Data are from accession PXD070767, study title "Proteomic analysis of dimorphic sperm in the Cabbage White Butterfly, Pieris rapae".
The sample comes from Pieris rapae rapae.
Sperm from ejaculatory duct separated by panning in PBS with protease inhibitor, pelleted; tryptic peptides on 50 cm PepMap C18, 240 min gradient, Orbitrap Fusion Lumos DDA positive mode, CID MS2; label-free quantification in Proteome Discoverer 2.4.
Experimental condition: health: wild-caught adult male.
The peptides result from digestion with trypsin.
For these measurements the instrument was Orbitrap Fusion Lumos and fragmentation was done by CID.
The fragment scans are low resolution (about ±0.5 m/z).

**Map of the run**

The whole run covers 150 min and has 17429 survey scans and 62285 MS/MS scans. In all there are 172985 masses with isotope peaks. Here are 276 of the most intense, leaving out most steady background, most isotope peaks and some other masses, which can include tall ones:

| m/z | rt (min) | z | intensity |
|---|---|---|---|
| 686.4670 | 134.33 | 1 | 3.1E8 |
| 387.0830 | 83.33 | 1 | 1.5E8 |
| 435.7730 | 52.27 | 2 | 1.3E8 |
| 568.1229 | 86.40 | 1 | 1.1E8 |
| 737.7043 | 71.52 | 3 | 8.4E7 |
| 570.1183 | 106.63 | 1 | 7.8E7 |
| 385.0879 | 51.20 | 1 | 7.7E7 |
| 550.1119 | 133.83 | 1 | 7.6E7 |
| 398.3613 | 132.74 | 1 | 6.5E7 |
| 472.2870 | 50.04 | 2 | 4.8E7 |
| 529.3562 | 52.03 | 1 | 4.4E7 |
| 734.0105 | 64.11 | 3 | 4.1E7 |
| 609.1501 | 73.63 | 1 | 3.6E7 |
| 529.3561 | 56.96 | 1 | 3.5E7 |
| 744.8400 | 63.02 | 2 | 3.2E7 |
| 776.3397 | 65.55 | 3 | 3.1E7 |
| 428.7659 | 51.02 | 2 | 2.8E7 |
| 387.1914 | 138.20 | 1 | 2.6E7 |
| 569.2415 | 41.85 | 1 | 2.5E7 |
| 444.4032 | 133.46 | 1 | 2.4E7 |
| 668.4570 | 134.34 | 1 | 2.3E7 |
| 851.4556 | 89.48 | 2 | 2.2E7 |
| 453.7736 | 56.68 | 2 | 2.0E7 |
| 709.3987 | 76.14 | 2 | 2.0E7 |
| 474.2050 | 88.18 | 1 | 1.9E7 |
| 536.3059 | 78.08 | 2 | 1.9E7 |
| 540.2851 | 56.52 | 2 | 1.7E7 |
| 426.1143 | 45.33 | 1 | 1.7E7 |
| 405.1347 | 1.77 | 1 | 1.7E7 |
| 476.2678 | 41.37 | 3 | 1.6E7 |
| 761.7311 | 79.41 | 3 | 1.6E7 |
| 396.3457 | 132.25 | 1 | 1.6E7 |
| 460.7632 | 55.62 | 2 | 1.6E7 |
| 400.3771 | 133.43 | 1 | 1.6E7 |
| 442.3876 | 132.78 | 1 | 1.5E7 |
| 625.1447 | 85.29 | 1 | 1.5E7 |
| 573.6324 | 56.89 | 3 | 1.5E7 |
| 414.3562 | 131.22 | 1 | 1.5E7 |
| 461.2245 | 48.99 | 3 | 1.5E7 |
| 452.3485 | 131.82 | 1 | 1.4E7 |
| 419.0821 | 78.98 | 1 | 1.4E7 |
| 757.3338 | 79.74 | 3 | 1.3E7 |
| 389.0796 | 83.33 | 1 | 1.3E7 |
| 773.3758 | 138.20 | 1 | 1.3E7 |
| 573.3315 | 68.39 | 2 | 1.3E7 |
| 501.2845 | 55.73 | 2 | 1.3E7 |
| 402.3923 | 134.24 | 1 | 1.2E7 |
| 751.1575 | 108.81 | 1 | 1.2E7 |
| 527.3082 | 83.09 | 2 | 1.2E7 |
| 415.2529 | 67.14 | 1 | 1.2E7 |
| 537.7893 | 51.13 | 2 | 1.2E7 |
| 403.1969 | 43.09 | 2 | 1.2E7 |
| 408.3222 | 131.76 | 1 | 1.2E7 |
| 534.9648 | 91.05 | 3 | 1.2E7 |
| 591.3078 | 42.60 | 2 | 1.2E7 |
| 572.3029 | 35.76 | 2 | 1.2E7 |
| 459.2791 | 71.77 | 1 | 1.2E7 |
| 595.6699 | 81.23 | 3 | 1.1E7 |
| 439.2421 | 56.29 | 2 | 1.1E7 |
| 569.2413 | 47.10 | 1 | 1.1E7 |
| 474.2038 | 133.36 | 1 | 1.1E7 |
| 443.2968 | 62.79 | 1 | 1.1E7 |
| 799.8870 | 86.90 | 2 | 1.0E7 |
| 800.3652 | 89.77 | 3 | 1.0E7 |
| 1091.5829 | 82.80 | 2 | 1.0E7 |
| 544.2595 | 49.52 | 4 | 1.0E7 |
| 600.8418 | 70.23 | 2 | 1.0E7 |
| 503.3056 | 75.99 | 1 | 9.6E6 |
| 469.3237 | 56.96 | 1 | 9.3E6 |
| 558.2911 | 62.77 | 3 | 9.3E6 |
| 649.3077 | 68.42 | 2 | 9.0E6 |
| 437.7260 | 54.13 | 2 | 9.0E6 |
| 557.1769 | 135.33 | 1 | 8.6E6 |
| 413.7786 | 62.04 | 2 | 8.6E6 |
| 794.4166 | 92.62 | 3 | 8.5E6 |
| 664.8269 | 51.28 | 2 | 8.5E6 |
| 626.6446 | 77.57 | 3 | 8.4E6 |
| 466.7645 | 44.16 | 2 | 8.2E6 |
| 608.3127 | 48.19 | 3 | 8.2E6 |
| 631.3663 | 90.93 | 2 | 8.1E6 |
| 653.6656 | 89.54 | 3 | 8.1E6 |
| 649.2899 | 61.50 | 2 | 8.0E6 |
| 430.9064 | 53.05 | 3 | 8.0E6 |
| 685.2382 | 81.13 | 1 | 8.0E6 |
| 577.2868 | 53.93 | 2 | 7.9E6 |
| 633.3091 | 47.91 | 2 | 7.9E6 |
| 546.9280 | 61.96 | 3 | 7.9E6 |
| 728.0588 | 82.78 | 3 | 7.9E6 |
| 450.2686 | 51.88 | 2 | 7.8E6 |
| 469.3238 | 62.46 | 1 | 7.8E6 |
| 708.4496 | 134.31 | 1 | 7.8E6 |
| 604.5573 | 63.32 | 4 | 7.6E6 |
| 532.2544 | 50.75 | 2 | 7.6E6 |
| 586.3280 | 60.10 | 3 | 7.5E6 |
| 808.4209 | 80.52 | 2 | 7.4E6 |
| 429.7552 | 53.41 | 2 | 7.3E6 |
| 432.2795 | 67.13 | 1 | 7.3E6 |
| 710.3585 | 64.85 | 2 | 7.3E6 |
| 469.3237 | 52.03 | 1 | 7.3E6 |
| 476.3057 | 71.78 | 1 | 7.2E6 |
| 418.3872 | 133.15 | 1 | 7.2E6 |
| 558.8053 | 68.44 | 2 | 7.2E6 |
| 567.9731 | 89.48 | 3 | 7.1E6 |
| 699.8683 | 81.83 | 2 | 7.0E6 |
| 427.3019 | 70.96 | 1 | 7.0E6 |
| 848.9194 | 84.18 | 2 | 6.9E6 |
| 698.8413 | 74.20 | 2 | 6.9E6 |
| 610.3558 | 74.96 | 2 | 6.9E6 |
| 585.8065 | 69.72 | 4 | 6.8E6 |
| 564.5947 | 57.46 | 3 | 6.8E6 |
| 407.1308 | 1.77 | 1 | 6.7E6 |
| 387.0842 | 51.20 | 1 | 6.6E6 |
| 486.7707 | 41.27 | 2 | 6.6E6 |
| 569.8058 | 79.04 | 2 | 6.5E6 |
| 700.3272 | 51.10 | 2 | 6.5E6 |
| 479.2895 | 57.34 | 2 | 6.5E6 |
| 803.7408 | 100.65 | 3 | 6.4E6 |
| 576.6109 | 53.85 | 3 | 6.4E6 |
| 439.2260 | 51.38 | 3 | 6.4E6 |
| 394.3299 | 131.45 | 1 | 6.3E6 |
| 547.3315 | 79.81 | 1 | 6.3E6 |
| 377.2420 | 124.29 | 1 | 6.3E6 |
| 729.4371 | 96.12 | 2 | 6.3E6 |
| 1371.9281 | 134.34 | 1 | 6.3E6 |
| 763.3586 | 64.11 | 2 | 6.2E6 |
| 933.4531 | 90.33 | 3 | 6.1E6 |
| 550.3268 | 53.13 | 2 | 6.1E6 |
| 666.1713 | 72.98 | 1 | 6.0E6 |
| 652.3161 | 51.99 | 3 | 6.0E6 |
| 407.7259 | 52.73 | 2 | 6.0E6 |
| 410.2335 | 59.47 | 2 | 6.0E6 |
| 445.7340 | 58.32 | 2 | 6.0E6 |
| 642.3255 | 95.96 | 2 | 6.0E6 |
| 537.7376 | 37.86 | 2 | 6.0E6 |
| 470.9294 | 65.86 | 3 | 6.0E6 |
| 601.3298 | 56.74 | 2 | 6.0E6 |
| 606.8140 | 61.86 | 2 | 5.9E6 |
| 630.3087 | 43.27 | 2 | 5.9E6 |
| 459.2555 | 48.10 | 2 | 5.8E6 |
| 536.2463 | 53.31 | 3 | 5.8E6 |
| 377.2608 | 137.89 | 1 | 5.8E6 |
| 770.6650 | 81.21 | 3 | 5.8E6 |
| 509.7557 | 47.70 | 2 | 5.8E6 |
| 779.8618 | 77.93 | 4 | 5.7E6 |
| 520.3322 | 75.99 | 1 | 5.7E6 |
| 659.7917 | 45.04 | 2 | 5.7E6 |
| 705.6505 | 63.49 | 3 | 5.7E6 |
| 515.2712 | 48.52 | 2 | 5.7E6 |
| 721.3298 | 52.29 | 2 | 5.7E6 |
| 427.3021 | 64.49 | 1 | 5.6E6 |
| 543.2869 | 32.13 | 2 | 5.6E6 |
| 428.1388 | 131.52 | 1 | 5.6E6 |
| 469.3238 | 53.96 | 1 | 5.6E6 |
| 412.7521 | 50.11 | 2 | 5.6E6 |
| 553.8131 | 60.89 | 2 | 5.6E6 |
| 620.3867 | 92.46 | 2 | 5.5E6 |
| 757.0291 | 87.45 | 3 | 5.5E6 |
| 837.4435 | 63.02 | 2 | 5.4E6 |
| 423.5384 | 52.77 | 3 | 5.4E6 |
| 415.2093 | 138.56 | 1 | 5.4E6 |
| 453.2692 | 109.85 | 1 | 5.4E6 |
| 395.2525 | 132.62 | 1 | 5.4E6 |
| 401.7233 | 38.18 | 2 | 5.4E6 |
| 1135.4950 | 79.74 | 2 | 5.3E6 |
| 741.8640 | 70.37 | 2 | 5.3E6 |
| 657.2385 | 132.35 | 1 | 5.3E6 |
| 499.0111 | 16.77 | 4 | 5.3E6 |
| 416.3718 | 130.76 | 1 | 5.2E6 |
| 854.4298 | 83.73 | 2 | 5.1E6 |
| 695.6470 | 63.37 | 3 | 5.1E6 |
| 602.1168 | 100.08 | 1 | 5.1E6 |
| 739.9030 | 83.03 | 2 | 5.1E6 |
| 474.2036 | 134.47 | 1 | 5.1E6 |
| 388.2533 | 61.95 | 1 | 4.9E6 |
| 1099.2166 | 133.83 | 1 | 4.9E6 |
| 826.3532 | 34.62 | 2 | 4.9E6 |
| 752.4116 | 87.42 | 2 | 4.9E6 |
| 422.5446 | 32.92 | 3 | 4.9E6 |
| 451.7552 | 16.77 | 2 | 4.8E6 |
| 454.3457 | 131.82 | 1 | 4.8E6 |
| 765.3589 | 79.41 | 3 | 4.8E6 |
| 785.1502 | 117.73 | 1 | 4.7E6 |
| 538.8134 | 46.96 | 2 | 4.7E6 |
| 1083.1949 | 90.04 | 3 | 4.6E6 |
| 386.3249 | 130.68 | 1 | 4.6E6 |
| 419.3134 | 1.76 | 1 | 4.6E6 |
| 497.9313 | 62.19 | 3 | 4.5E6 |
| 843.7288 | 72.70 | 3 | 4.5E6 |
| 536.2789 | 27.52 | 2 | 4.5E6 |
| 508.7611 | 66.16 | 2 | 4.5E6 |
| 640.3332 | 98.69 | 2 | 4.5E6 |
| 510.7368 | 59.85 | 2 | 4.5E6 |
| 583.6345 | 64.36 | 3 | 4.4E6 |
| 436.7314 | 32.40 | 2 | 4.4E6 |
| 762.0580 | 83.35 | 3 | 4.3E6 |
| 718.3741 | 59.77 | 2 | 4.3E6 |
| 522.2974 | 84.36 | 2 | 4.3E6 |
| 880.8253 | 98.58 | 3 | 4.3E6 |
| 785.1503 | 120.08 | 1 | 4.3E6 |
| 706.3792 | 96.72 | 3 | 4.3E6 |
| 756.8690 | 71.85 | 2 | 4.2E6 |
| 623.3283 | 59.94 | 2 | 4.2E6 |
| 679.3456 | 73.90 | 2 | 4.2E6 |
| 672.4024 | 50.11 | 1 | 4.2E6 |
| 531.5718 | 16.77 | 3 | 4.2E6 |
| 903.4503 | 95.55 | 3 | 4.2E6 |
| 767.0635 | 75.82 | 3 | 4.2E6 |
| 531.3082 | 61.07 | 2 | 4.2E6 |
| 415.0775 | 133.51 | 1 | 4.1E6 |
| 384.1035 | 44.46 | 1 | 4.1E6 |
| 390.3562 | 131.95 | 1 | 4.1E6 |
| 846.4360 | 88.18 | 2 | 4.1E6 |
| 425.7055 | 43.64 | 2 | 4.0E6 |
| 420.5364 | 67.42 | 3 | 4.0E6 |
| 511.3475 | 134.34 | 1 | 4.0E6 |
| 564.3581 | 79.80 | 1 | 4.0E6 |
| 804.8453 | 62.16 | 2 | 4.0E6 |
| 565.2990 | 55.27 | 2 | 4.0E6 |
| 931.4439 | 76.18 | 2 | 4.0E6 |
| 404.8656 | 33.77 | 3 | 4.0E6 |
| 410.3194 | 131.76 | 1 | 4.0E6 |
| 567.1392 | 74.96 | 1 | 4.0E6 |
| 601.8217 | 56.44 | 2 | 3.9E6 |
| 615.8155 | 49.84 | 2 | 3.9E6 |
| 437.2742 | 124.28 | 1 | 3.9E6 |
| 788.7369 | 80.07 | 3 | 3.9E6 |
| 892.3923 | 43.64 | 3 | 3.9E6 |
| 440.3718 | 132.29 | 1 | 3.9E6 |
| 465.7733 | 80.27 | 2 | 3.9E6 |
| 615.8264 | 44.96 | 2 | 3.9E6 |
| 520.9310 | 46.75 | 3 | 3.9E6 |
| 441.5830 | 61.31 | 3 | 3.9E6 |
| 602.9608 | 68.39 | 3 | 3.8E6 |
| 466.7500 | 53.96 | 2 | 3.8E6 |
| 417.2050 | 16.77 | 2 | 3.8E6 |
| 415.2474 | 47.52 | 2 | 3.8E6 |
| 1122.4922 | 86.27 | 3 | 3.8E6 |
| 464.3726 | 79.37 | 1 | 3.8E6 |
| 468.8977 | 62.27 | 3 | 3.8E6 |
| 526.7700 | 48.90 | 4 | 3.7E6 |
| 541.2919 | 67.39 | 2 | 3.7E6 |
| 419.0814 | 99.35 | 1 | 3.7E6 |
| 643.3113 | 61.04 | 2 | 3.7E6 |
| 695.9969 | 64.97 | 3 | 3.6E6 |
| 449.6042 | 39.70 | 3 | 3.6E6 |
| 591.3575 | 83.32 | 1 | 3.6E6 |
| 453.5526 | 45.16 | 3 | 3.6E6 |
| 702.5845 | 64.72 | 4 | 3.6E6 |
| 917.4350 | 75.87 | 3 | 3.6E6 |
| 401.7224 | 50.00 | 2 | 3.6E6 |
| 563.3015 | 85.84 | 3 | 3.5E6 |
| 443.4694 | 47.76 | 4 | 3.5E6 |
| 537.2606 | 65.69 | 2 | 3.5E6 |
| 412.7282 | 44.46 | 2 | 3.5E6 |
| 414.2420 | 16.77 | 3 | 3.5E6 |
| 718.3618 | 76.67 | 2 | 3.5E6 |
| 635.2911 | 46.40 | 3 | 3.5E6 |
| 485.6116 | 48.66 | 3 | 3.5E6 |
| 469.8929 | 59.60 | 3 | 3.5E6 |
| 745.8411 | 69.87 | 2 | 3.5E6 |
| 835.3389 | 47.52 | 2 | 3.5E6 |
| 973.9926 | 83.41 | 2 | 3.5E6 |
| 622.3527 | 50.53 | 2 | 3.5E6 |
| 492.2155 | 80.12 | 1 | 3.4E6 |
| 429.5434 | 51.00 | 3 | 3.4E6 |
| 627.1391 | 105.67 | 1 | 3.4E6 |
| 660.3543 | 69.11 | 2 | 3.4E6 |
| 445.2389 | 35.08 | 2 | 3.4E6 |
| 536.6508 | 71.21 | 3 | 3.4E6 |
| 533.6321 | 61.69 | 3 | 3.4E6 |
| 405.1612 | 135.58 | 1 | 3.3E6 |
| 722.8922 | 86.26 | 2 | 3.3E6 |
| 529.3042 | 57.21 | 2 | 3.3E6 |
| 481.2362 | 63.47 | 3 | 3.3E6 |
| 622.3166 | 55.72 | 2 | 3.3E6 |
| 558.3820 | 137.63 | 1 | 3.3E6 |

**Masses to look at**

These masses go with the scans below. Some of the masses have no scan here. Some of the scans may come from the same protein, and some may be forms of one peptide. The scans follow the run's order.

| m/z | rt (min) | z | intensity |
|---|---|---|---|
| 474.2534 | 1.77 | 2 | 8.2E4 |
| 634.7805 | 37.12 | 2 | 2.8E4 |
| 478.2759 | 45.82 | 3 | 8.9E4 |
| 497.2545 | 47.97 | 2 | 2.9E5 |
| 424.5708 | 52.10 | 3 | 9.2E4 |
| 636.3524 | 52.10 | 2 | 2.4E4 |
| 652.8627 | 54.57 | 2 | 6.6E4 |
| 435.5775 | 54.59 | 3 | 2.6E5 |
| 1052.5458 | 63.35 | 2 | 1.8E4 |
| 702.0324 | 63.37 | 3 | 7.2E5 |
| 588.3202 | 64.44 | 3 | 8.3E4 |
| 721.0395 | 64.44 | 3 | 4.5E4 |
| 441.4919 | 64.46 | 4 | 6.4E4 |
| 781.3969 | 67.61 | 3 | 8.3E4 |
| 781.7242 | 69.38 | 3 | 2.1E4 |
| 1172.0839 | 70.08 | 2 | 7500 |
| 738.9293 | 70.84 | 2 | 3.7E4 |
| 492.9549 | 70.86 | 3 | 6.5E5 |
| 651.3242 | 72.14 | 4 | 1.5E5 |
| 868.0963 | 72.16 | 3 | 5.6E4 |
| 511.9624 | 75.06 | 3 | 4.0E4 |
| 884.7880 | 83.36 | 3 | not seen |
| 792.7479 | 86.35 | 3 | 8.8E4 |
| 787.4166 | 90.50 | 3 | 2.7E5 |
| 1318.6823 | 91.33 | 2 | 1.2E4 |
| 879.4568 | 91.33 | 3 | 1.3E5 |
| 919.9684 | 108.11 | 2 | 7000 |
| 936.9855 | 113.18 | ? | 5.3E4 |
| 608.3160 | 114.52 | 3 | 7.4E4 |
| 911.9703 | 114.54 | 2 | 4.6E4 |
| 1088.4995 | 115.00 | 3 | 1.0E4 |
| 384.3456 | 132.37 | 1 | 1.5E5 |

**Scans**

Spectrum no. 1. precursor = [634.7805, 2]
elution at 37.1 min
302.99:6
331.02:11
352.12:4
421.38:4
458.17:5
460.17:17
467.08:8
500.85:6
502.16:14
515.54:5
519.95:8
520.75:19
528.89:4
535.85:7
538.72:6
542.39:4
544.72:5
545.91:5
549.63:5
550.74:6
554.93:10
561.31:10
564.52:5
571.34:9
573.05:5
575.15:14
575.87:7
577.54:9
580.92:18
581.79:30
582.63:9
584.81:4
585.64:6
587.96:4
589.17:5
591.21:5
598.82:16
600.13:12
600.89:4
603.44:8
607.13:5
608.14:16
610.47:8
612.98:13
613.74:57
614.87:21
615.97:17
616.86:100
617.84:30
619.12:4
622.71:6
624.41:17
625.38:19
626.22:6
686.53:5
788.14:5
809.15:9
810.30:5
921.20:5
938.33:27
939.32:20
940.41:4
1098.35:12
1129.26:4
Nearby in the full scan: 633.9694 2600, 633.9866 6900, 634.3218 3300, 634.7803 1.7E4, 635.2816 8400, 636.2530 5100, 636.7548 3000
Explained peaks: 938.33: y8, 1098.35: y9, 549.63: y9²⁺, 331.02: b2, 575.15: b4, 302.99: a2, 460.17: y4 or b3, 809.15: b6 or y7, 939.32: y8 iso1
Interpretation: (cam)-IC(cam)EDAYNQAK [weak, 40%]

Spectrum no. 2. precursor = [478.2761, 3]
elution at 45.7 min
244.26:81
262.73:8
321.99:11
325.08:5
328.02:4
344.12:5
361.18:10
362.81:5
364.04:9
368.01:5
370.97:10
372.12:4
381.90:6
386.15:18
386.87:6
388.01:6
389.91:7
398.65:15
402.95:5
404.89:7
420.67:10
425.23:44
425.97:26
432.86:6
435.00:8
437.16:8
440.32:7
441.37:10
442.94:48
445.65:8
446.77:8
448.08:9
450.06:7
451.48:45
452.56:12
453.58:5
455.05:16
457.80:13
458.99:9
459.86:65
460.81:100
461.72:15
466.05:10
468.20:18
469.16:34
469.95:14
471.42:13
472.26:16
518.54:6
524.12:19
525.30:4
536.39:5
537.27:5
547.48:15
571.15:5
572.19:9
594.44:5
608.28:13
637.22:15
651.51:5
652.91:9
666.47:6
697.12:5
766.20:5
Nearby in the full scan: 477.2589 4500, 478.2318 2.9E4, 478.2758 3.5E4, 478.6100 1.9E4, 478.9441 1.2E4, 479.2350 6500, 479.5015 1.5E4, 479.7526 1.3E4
Explained peaks: 361.18: y3, 524.12: y4, 262.73: y4²⁺, 637.22: y5, 766.20: y6, 440.32: y7²⁺, 652.91: y11²⁺, 398.65: b7²⁺, 572.19: b10²⁺, 437.16: b4-H2O, 455.05: b4 or b8²⁺, 472.26: parent-H2O³⁺, 525.30: y4 iso1
Interpretation: KTKPVLEIYADR [strong, 90%]

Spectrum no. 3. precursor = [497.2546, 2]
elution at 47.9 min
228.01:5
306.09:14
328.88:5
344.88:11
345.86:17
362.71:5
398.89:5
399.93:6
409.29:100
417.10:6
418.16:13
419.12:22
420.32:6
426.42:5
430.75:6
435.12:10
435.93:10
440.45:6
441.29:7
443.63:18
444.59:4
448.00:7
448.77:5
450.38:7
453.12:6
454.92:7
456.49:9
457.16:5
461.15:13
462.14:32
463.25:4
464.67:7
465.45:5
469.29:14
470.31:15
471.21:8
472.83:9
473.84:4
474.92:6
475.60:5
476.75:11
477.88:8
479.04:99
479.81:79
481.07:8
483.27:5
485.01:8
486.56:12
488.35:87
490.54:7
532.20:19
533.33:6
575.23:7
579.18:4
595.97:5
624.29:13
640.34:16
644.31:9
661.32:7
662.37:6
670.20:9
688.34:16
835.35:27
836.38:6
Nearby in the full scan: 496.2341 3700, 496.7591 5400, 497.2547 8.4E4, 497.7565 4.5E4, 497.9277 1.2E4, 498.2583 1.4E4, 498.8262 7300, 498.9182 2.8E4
Explained peaks: 306.09: y2, 419.12: y3, 532.20: y4, 661.32: y5, 835.35: y7, 418.16: y7²⁺, 462.14: b5, 575.23: b6, 688.34: b7, 644.31: y5-NH3, 409.29: y7-H2O²⁺, 228.01: b3-H2O, 670.20: b7-H2O, 488.35: parent-H2O²⁺, 420.32: y3 iso1, 463.25: b5 iso1, 533.33: y4 iso1, 836.38: y7 iso1
Interpretation: ASSSELIMR [very strong, 99%]

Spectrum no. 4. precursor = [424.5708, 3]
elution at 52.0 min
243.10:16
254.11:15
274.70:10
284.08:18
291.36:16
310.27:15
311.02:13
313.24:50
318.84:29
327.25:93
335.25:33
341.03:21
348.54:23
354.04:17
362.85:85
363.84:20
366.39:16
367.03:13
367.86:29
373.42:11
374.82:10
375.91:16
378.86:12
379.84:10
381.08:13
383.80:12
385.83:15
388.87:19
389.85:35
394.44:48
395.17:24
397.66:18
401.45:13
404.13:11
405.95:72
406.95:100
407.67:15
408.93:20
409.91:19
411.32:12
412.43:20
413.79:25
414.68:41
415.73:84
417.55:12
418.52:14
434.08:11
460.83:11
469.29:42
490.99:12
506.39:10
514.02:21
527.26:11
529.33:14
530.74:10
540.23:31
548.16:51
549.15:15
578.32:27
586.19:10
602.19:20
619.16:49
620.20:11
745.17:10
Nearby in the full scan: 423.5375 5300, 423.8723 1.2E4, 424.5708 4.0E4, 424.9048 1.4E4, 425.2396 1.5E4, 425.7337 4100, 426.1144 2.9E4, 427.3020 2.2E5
Explained peaks: 335.25: y2, 434.08: y3, 548.16: y4, 619.16: y5, 310.27: y5²⁺, 540.23: b5, 362.85: b7²⁺, 469.29: b9²⁺, 327.25: b6²⁺ or b3, 549.15: y4 iso1, 620.20: y5 iso1
Interpretation: GRLNVLANVC(cam)R [very strong, 99%]

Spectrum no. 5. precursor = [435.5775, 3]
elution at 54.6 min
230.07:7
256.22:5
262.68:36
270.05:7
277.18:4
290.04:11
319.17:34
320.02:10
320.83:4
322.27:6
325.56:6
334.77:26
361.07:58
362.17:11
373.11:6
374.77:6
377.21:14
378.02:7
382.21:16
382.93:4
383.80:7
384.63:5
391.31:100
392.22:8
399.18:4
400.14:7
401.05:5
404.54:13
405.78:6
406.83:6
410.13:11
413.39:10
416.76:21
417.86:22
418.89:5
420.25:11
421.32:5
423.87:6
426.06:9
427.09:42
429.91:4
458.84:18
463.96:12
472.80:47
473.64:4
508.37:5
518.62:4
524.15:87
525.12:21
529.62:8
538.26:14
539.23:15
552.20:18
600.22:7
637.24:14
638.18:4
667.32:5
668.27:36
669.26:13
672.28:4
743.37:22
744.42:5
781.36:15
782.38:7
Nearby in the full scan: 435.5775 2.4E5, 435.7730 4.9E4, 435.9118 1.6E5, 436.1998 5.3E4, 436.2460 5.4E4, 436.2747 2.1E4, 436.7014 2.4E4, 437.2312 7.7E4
Against scan 2, this peptide measures about 128.10 Da lighter. The peaks in common include that scan's y3, y4, y4²⁺ and y5. Shifted by that mass, divided by the ion's charge: that scan's b7²⁺ to 334.77 (b6²⁺ here), b10²⁺ to 508.37 (b9²⁺ here).
Explained peaks: 290.04: y2, 361.07: y3, 524.15: y4, 262.68: y4²⁺, 637.24: y5, 319.17: y5²⁺, 538.26: y9²⁺, 230.07: b2, 426.06: b4, 539.23: b5, 270.05: b5²⁺, 668.27: b6, 334.77: b6²⁺, 781.36: b7, 391.31: b7²⁺, 472.80: b8²⁺, 508.37: b9²⁺, 382.21: b7-H2O²⁺, 362.17: y3 iso1, 525.12: y4 iso1, 638.18: y5 iso1, 669.26: b6 iso1, 782.38: b7 iso1
Interpretation: TKPVLEIYADR [very strong, 99%]

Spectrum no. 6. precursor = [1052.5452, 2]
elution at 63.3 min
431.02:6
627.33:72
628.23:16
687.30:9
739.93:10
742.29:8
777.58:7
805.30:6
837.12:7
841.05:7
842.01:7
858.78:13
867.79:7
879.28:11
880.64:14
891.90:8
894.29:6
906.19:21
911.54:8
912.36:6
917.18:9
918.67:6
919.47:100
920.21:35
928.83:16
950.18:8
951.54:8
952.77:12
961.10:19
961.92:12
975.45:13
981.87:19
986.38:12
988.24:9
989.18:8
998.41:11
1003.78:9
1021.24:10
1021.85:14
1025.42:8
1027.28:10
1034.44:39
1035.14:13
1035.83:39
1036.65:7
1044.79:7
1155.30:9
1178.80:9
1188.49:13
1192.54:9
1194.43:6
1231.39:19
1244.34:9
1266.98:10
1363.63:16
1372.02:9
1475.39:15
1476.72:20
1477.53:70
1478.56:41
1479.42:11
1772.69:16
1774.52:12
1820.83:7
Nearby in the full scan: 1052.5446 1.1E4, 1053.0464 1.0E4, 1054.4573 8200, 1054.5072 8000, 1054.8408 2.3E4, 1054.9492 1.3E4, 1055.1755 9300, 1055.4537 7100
Explained peaks: 431.02: y4, 627.33: y6, 742.29: y7, 1475.39: y14, 1820.83: y17, 950.18: b9, 1192.54: b11, 1477.53: b14, 1772.69: b17, 894.29: y9-H2O, 628.23: y6 iso1, 1478.56: b14 iso1
Interpretation: LAVC(cam)ANPSHLEAVDPVVQGK [strong, 90%]

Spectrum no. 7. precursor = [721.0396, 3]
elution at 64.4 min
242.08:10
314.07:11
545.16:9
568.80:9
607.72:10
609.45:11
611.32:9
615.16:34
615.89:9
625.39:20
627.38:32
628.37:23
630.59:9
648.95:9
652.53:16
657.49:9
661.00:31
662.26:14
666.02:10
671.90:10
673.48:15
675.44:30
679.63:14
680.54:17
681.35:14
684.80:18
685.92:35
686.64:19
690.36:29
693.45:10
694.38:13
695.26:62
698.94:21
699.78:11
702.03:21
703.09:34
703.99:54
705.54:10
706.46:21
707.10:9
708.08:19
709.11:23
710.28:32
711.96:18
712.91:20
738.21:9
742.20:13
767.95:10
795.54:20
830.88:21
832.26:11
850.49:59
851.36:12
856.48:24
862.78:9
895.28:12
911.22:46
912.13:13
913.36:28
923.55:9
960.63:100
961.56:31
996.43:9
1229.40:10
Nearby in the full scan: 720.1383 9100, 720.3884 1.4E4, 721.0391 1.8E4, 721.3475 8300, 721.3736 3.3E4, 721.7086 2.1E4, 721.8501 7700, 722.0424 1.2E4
Explained peaks: 627.38: y6, 690.36: y13²⁺, 795.54: y15²⁺, 830.88: y16²⁺, 911.22: y17²⁺, 960.63: y18²⁺, 996.43: y19²⁺, 242.08: b2, 625.39: b11²⁺, 661.00: b12²⁺, 710.28: b13²⁺, 767.95: b14²⁺, 609.45: y6-H2O
Interpretation: (cam)-LAVC(cam)ANPSHLEAVDPVVQGK [moderate, 75%]

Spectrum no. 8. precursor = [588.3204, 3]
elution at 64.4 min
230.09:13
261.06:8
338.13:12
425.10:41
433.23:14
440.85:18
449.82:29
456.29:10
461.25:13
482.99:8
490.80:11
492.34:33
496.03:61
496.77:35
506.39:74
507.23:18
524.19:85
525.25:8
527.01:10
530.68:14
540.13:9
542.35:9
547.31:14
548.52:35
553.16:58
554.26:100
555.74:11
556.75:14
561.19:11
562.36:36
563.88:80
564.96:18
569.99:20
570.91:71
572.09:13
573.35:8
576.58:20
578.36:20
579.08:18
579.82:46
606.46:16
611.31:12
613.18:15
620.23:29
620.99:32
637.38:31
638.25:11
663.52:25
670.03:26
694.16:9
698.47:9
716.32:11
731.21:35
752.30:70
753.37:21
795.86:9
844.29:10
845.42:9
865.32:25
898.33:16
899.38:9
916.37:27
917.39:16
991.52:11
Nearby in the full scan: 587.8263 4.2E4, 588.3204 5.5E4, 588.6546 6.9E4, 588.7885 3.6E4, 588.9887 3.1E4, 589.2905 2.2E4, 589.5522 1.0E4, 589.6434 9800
Explained peaks: 338.13: y2, 425.10: y3, 524.19: y4, 637.38: y5, 752.30: y6, 865.32: y7, 433.23: y7²⁺, 482.99: y8²⁺, 795.86: y13²⁺, 898.33: b8, 449.82: b8²⁺, 506.39: b9²⁺, 563.88: b10²⁺, 670.03: b12²⁺, 611.31: b11-H2O²⁺, 620.23: b11²⁺ or y5-NH3, 525.25: y4 iso1, 638.25: y5 iso1, 753.37: y6 iso1, 899.38: b8 iso1
Interpretation: ATFHKDVVIDIVSYR [very strong, 99%]

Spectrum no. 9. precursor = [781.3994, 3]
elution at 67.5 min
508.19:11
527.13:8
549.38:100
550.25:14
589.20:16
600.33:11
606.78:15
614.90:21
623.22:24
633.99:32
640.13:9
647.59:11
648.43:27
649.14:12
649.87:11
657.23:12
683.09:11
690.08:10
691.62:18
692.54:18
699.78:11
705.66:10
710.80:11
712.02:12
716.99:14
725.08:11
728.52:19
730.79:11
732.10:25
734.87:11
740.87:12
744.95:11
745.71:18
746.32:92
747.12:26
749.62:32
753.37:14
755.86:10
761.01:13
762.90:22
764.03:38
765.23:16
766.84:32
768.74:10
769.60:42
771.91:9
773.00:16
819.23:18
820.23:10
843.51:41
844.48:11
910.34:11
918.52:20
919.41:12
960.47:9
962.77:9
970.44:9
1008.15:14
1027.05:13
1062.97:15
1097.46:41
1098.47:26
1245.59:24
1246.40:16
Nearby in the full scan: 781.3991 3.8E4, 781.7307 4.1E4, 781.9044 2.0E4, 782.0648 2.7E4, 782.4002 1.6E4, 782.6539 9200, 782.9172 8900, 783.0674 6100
Explained peaks: 508.19: y4, 692.54: y6, 1097.46: y10, 549.38: y10²⁺, 716.99: y13²⁺, 766.84: y14²⁺, 843.51: y16²⁺, 657.23: b7, 910.34: b10, 1245.59: b13, 623.22: b13²⁺, 1098.47: y10 iso1, 1246.40: b13 iso1
Interpretation: NATNGAQPGVAYTPPPNLAPYTK [moderate, 75%]

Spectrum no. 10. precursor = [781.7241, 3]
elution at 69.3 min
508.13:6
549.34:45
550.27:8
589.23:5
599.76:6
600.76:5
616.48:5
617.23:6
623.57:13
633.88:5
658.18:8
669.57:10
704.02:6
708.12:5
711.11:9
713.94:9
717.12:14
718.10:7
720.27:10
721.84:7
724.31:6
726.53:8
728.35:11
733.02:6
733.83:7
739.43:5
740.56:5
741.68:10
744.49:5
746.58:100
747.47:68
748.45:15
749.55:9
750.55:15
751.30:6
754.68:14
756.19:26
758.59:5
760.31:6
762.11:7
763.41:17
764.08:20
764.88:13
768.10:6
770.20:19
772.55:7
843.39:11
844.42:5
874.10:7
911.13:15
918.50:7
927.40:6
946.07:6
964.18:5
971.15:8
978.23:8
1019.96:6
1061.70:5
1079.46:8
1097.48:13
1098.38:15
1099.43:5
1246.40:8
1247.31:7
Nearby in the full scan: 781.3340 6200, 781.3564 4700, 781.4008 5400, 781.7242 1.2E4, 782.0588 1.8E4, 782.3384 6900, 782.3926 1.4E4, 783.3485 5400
Explained peaks: 508.13: y4, 1097.48: y10, 549.34: y10²⁺, 717.12: y13²⁺, 843.39: y16²⁺, 658.18: b7, 1246.40: b13, 918.50: b19²⁺, 1247.31: b13 iso1
Interpretation: NATN(deam)GAQPGVAYTPPPNLAPYTK [weak, 55%]; alternatively N(deam)ATNGAQPGVAYTPPPNLAPYTK [very weak, 10%]; alternatively NATNGAQ(deam)PGVAYTPPPNLAPYTK [very weak, 5%]
Same sequence; the site is what is uncertain.

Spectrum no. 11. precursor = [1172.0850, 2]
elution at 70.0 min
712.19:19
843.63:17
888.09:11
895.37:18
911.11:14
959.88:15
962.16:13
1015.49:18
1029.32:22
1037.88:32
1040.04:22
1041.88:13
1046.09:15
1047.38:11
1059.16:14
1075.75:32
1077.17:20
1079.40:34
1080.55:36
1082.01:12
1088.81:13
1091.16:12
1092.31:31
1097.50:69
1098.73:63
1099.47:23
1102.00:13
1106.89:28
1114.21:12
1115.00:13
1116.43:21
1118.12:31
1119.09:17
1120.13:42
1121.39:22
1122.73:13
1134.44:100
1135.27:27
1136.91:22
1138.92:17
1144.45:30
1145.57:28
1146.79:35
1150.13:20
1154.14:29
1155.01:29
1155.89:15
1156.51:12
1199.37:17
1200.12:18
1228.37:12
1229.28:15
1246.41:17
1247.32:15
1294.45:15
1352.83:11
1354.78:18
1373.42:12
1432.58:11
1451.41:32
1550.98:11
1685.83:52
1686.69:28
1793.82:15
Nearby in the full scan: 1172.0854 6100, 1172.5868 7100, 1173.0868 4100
Explained peaks: 1097.50: y10, 1432.58: y13, 1685.83: y16, 843.63: y16²⁺, 1029.32: y20²⁺, 1079.40: y21²⁺, 1115.00: y22²⁺, 1246.41: b13, 1080.55: y10-NH3, 1228.37: b13-H2O, 1247.32: b13 iso1, 1686.69: y16 iso1
Interpretation: NATN(deam)GAQPGVAYTPPPNLAPYTK [very weak, 30%]

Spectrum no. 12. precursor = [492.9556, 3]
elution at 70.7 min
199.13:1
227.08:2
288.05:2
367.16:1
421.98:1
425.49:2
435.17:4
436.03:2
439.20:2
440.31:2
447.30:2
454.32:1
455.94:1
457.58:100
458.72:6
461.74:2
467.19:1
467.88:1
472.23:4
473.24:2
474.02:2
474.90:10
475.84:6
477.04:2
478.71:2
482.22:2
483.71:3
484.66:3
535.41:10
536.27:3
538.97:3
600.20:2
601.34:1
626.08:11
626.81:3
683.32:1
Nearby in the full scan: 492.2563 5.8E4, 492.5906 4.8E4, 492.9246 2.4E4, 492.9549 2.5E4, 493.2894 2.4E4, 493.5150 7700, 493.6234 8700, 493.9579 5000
Explained peaks: 472.23: y4, 626.08: y11²⁺, 538.97: b10²⁺
Interpretation: IIDDHLAVQAIIR [strong, 95%]

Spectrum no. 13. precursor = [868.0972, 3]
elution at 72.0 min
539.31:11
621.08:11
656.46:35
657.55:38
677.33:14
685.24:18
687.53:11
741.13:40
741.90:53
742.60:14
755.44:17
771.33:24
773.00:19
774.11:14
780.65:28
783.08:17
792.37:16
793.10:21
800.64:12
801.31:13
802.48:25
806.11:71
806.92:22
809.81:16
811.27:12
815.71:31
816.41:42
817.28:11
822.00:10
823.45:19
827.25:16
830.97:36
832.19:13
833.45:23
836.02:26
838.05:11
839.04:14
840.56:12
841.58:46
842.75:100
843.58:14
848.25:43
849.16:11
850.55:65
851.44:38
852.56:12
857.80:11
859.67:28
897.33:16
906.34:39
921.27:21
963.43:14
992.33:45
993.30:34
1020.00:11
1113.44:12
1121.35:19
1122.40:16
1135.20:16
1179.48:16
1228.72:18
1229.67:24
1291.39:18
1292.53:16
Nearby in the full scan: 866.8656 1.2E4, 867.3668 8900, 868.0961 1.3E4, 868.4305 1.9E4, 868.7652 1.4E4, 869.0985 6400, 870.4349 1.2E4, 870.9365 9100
Explained peaks: 677.33: y7, 792.37: y8, 921.27: y9, 992.33: y10, 1121.35: y11, 1291.39: y13, 621.08: b10²⁺, 656.46: b11²⁺, 685.24: b12²⁺, 741.90: b13²⁺, 806.11: b14²⁺, 841.58: b15²⁺, 906.34: b16²⁺, 963.43: b17²⁺, 755.44: y15²⁺ or y21³⁺, 1228.72: b23²⁺ or y23-H2O²⁺, 993.30: y10 iso1, 1122.40: y11 iso1, 1292.53: y13 iso1
Interpretation: KPLHQLFTQFAGLEAEDDGSGDVK [strong, 90%]

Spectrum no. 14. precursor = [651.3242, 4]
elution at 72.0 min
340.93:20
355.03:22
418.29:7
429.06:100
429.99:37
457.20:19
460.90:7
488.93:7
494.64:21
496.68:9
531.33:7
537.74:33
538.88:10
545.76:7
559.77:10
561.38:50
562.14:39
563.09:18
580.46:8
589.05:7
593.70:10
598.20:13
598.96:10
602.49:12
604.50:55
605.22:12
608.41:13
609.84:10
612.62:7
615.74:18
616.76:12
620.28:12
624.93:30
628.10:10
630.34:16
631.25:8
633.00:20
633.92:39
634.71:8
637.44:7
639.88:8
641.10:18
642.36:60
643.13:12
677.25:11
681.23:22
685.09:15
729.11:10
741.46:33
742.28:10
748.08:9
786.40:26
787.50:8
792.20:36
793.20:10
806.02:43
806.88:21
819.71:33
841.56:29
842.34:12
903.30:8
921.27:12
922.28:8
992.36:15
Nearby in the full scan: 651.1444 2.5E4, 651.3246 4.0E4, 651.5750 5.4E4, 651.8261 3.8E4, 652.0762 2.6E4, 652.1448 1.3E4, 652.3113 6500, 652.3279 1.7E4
The same neutral mass as scan 13, in a different charge state and at about the same time. Recurring here: scan 13's b12²⁺, b13²⁺, b14²⁺, b15²⁺, y7, y8, y9 and y10.
Explained peaks: 418.29: y4, 677.25: y7, 792.20: y8, 921.27: y9, 992.36: y10, 496.68: y10²⁺, 685.09: b12²⁺, 741.46: b13²⁺, 806.02: b14²⁺, 537.74: b14³⁺, 841.56: b15²⁺, 903.30: y9-H2O, 561.38: b15³⁺ or y11²⁺, 604.50: b16³⁺ or b5, 819.71: y16²⁺ or b23³⁺, 793.20: y8 iso1, 922.28: y9 iso1
Interpretation: KPLHQLFTQFAGLEAEDDGSGDVK [very strong, 99%]

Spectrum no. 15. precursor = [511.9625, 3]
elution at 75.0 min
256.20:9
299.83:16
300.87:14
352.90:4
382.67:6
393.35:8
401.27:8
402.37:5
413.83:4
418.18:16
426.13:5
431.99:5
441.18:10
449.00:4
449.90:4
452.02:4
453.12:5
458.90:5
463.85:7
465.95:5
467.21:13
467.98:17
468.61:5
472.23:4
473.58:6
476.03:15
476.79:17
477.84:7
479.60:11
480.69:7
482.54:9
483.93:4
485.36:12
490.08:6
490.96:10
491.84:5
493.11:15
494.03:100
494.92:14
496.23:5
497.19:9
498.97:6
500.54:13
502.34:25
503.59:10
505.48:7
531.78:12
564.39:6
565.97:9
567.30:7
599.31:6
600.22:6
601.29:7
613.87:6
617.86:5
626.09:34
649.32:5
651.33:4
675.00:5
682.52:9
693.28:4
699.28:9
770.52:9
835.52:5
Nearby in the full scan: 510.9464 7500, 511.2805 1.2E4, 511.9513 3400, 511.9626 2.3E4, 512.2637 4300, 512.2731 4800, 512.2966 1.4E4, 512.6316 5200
Compared with scan 12, this peptide measures about 57.02 Da heavier. Shared peaks include that scan's y4 and y11²⁺. Shifted by that mass, divided by the ion's charge: that scan's b10²⁺ to 567.30.
Explained peaks: 401.27: y3, 472.23: y4, 699.28: y6, 770.52: y7, 626.09: y11²⁺, 682.52: y12²⁺, 651.33: b5, 835.52: b7, 418.18: b7²⁺, 467.98: b8²⁺, 531.78: b9²⁺, 567.30: b10²⁺, 496.23: b4-H2O, 256.20: a2
Interpretation: (cam)-IIDDHLAVQAIIR [moderate, 70%]

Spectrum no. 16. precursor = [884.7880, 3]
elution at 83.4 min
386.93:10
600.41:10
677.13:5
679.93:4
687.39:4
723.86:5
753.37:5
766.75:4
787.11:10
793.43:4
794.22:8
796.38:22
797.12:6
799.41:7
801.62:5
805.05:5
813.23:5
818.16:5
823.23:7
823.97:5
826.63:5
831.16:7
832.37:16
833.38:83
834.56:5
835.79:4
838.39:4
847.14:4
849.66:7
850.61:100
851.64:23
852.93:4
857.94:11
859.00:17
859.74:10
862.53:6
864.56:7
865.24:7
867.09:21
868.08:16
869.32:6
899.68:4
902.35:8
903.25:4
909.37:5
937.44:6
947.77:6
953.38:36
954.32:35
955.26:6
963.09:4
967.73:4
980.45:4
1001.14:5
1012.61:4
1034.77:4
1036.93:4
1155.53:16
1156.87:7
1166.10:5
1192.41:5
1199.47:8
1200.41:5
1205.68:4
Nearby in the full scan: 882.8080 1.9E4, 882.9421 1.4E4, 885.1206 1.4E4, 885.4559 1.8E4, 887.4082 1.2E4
Explained peaks: 687.39: y6, 902.35: y9, 1199.47: y12, 850.61: y18²⁺, 1155.53: y24²⁺, 953.38: b9, 813.23: y8-H2O, 867.09: b18-H2O²⁺, 600.41: y12²⁺ or y5, 903.25: y9 iso1, 1200.41: y12 iso1
Interpretation: NEVPLTSLVPAAGGM(ox)PSIASGSPINEK [strong, 90%]

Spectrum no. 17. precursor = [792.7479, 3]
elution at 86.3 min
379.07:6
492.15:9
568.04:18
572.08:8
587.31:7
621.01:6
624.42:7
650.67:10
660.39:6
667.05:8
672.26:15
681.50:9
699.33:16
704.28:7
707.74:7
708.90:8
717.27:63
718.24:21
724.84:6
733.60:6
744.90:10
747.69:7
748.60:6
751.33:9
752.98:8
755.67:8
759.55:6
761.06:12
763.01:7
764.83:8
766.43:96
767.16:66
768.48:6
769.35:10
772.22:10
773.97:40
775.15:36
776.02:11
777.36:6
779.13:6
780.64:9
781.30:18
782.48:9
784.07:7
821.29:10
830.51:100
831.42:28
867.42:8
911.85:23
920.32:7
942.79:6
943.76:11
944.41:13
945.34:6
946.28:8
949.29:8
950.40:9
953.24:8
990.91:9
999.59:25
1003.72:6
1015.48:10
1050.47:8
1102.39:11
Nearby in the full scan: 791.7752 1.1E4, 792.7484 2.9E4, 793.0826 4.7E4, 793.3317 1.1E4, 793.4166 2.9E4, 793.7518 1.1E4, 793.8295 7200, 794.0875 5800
Explained peaks: 492.15: y4, 717.27: y6, 944.41: y8, 1015.48: y9, 1102.39: y10, 587.31: b12²⁺, 681.50: b14²⁺, 773.97: b16²⁺, 699.33: y6-H2O, 672.26: b14-H2O²⁺, 764.83: b16-H2O²⁺, 830.51: b17²⁺ or y7, 999.59: y19²⁺ or b20²⁺, 718.24: y6 iso1, 945.34: y8 iso1
Interpretation: GHLAADLDPLGITSANLPQLGM(ox)R [strong, 90%]

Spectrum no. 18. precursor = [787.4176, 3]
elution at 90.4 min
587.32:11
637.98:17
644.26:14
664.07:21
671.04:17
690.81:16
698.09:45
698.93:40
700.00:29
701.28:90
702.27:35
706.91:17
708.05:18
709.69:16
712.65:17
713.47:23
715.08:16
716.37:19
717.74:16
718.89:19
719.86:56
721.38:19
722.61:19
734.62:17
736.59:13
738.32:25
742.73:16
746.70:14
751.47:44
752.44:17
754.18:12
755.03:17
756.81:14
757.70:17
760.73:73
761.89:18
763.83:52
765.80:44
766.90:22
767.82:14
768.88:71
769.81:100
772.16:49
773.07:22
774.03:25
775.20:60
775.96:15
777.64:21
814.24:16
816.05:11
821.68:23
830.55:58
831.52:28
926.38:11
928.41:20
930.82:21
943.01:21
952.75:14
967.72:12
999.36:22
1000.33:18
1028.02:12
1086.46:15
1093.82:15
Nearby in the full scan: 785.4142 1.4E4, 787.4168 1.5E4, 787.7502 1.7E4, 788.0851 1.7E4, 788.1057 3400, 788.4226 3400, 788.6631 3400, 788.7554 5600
Compared with scan 17, the neutral mass is about 15.99 Da lighter. Shared peaks include that scan's b16²⁺. Moved by the same mass: that scan's y6 to 701.28, y8 to 928.41, y10 to 1086.46.
Explained peaks: 701.28: y6, 928.41: y8, 1086.46: y10, 637.98: b13²⁺, 774.03: b16²⁺, 830.55: b17²⁺, 943.01: b19²⁺, 1028.02: b21²⁺, 1093.82: b22²⁺, 587.32: b12²⁺ or y5-NH3, 999.36: y9 or b20²⁺, 702.27: y6 iso1
Interpretation: GHLAADLDPLGITSANLPQLGMR [strong, 90%]

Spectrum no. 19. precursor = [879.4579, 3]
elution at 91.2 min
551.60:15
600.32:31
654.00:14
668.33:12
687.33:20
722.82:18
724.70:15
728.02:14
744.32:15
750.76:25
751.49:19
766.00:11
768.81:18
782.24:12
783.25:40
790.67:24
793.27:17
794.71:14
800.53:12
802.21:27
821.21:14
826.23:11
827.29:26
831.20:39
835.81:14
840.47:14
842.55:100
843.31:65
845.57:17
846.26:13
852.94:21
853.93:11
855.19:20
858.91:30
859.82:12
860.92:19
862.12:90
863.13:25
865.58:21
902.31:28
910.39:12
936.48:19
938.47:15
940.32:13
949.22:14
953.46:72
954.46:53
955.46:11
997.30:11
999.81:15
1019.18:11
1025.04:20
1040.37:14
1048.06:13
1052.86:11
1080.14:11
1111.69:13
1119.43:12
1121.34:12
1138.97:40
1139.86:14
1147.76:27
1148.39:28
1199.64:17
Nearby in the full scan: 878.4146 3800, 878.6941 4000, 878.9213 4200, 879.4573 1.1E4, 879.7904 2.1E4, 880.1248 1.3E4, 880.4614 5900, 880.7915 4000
Relative to scan 16, this peptide measures about 15.99 Da lighter. Recurring here: that scan's b9, y6, y9 and y12. Moved by the same mass, divided by the ion's charge: that scan's y18²⁺ to 842.55, y24²⁺ to 1147.76.
Explained peaks: 600.32: y5, 687.33: y6, 744.32: y7, 831.20: y8, 902.31: y9, 1199.64: y12, 722.82: y15²⁺, 842.55: y18²⁺, 1147.76: y24²⁺, 953.46: b9, 654.00: b14²⁺, 1019.18: b22²⁺, 936.48: b9-NH3, 858.91: b18-H2O²⁺, 954.46: b9 iso1
Interpretation: NEVPLTSLVPAAGGMPSIASGSPINEK [strong, 90%]

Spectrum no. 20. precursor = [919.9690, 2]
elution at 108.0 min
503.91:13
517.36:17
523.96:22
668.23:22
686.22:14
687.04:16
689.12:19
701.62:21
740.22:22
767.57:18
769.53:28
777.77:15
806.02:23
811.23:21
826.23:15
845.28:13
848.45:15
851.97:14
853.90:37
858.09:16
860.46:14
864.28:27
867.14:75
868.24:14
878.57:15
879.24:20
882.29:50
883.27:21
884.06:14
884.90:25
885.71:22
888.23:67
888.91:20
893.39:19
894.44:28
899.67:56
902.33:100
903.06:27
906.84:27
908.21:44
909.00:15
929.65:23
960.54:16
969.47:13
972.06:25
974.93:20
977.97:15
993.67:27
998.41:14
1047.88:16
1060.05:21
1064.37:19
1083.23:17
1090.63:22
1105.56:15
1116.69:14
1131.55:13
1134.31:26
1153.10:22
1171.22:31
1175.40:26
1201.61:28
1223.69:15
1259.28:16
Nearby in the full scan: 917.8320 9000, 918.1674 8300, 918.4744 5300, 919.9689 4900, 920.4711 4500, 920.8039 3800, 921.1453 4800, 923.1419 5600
Explained peaks: 517.36: y5, 882.29: y8, 686.22: b6, 1175.40: b11, 668.23: b6-H2O, 883.27: y8 iso1
Interpretation: TVDWALAEAM(ox)AFGSLLK [strong, 90%]

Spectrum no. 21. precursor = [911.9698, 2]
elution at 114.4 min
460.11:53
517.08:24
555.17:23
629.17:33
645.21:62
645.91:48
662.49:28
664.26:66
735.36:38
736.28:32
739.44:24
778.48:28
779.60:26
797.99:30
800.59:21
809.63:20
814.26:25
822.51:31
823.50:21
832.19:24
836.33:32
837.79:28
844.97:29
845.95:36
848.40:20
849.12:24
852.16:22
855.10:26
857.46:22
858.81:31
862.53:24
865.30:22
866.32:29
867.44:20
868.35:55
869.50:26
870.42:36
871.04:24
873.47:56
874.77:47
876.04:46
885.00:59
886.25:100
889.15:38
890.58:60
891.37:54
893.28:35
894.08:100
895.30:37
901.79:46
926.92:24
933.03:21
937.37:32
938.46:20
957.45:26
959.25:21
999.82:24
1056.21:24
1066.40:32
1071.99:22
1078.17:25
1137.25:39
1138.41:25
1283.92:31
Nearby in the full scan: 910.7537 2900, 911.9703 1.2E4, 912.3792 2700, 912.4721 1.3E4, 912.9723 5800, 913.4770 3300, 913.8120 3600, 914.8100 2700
Explained peaks: 460.11: y4, 517.08: y5, 664.26: y6, 735.36: y7, 866.32: y8, 937.37: y9, 1066.40: y10, 1137.25: y11, 886.25: b8, 957.45: b9, 848.40: y8-H2O, 555.17: b5-H2O, 867.44: y8 iso1, 938.46: y9 iso1, 1138.41: y11 iso1
Interpretation: TVDWALAEAMAFGSLLK [very strong, 99%]

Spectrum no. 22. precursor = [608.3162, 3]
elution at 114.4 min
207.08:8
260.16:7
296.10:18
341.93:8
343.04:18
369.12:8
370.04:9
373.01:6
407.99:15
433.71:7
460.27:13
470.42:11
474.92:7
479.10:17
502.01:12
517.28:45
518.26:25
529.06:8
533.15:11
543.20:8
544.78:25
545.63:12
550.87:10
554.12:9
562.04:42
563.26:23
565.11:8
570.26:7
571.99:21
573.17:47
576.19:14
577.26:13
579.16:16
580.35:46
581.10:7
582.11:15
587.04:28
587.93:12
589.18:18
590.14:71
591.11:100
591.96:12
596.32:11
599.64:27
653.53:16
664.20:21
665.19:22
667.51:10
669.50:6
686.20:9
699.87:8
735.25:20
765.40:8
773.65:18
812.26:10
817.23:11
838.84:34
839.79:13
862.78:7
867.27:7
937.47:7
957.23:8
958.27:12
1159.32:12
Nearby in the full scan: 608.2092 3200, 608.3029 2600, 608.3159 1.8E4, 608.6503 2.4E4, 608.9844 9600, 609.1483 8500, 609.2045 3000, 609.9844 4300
Same neutral mass as scan 21, at another charge and at about the same time. Recurring here: scan 21's b9, y4, y5, y6, y7 and y9.
Explained peaks: 260.16: y2, 373.01: y3, 460.27: y4, 517.28: y5, 664.20: y6, 735.25: y7, 433.71: y8²⁺, 937.47: y9, 812.26: y15²⁺, 502.01: b4, 573.17: b5, 686.20: b6, 957.23: b9, 479.10: b9²⁺, 544.78: b10²⁺, 1159.32: b11, 580.35: b11²⁺, 838.84: b16²⁺
Interpretation: TVDWALAEAMAFGSLLK [very strong, 99%]

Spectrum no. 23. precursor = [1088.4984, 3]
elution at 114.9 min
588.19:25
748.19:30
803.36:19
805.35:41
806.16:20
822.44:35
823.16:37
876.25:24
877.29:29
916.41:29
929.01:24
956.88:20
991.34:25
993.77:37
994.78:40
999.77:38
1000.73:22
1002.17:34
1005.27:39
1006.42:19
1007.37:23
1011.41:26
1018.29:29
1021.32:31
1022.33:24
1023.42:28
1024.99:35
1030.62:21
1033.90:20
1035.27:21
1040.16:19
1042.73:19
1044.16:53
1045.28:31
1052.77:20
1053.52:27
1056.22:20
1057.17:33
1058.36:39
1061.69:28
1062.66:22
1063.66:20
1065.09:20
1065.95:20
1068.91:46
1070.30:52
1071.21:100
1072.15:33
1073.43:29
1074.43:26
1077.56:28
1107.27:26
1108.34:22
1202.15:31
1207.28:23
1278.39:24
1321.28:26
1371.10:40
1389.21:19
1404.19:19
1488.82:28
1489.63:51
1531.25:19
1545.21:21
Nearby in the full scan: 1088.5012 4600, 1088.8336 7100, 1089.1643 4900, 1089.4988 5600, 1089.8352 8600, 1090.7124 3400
Explained peaks: 588.19: y4, 748.19: y5, 876.25: y6, 1005.27: y7, 993.77: y15²⁺, 1107.27: b9, 916.41: b15²⁺, 1073.43: b18²⁺, 1488.82: b24²⁺, 1545.21: b25²⁺, 1006.42: y7 iso1, 1108.34: b9 iso1
Interpretation: LEEAYC(cam)NNIGIEFMFINSLEQC(cam)NWIR [strong, 90%]

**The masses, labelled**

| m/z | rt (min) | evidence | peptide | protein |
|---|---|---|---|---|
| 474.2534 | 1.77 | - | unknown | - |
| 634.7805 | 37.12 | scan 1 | (cam)-IC(cam)EDAYNQAK (only a guess) | 2-oxoglutarate dehydrogenase complex component E1 (A0A9P0TC61), if the peptide is right |
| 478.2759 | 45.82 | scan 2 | KTKPVLEIYADR | 2-oxoglutarate dehydrogenase complex component E1 (A0A9P0TC61) |
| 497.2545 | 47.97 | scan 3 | ASSSELIMR | 2-oxoglutarate dehydrogenase complex component E1 (A0A9P0TC61) |
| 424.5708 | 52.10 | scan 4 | GRLNVLANVC(cam)R | 2-oxoglutarate dehydrogenase complex component E1 (A0A9P0TC61) |
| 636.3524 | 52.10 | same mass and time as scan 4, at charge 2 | GRLNVLANVC(cam)R | 2-oxoglutarate dehydrogenase complex component E1 (A0A9P0TC61) |
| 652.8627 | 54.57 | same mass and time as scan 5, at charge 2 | TKPVLEIYADR | 2-oxoglutarate dehydrogenase complex component E1 (A0A9P0TC61) |
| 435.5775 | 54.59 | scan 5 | TKPVLEIYADR | 2-oxoglutarate dehydrogenase complex component E1 (A0A9P0TC61) |
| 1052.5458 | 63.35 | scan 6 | LAVC(cam)ANPSHLEAVDPVVQGK | 2-oxoglutarate dehydrogenase complex component E1 (A0A9P0TC61) |
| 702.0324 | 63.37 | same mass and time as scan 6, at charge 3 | LAVC(cam)ANPSHLEAVDPVVQGK | 2-oxoglutarate dehydrogenase complex component E1 (A0A9P0TC61) |
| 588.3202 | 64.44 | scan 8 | ATFHKDVVIDIVSYR | 2-oxoglutarate dehydrogenase complex component E1 (A0A9P0TC61) |
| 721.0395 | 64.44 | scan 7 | (cam)-LAVC(cam)ANPSHLEAVDPVVQGK (uncertain) | 2-oxoglutarate dehydrogenase complex component E1 (A0A9P0TC61), if the peptide is right |
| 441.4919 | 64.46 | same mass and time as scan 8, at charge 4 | ATFHKDVVIDIVSYR | 2-oxoglutarate dehydrogenase complex component E1 (A0A9P0TC61) |
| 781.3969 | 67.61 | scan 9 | NATNGAQPGVAYTPPPNLAPYTK (uncertain) | 2-oxoglutarate dehydrogenase complex component E1 (A0A9P0TC61), if the peptide is right |
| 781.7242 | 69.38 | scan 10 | NATN(deam)GAQPGVAYTPPPNLAPYTK (uncertain) | 2-oxoglutarate dehydrogenase complex component E1 (A0A9P0TC61), if the peptide is right |
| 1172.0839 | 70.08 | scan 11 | NATN(deam)GAQPGVAYTPPPNLAPYTK (only a guess) | 2-oxoglutarate dehydrogenase complex component E1 (A0A9P0TC61), if the peptide is right |
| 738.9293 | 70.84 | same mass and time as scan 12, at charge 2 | IIDDHLAVQAIIR | 2-oxoglutarate dehydrogenase complex component E1 (A0A9P0TC61) |
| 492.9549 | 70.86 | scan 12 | IIDDHLAVQAIIR | 2-oxoglutarate dehydrogenase complex component E1 (A0A9P0TC61) |
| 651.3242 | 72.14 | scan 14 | KPLHQLFTQFAGLEAEDDGSGDVK | 2-oxoglutarate dehydrogenase complex component E1 (A0A9P0TC61) |
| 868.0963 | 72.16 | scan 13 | KPLHQLFTQFAGLEAEDDGSGDVK | 2-oxoglutarate dehydrogenase complex component E1 (A0A9P0TC61) |
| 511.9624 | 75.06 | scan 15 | (cam)-IIDDHLAVQAIIR (uncertain) | 2-oxoglutarate dehydrogenase complex component E1 (A0A9P0TC61), if the peptide is right |
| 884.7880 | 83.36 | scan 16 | NEVPLTSLVPAAGGM(ox)PSIASGSPINEK | 2-oxoglutarate dehydrogenase complex component E1 (A0A9P0TC61) |
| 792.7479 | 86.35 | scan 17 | GHLAADLDPLGITSANLPQLGM(ox)R | 2-oxoglutarate dehydrogenase complex component E1 (A0A9P0TC61) |
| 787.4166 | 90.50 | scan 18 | GHLAADLDPLGITSANLPQLGMR | 2-oxoglutarate dehydrogenase complex component E1 (A0A9P0TC61) |
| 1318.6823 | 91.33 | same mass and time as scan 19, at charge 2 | NEVPLTSLVPAAGGMPSIASGSPINEK | 2-oxoglutarate dehydrogenase complex component E1 (A0A9P0TC61) |
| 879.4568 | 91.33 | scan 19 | NEVPLTSLVPAAGGMPSIASGSPINEK | 2-oxoglutarate dehydrogenase complex component E1 (A0A9P0TC61) |
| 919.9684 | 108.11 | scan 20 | TVDWALAEAM(ox)AFGSLLK | 2-oxoglutarate dehydrogenase complex component E1 (A0A9P0TC61) |
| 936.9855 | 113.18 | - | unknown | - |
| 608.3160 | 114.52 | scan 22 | TVDWALAEAMAFGSLLK | 2-oxoglutarate dehydrogenase complex component E1 (A0A9P0TC61) |
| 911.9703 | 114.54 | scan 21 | TVDWALAEAMAFGSLLK | 2-oxoglutarate dehydrogenase complex component E1 (A0A9P0TC61) |
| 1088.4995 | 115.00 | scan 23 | LEEAYC(cam)NNIGIEFMFINSLEQC(cam)NWIR | 2-oxoglutarate dehydrogenase complex component E1 (A0A9P0TC61) |
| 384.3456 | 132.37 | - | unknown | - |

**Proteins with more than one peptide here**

- Scans 2, 3, 4, 5, 6, 8, 12, 13, 14, 16, 17, 18, 19, 20, 21, 22 and 23: 12 peptides of 2-oxoglutarate dehydrogenase complex component E1 (PIBRA_LOCUS3741, A0A9P0TC61, Pieris brassicae). These scans cover residues 105-144, 150-181, 219-244, 322-356, 376-395, 503-517, 540-551 and 657-673 of its 1054 residues. Scans 1, 7, 9, 10, 11 and 15 may belong here too.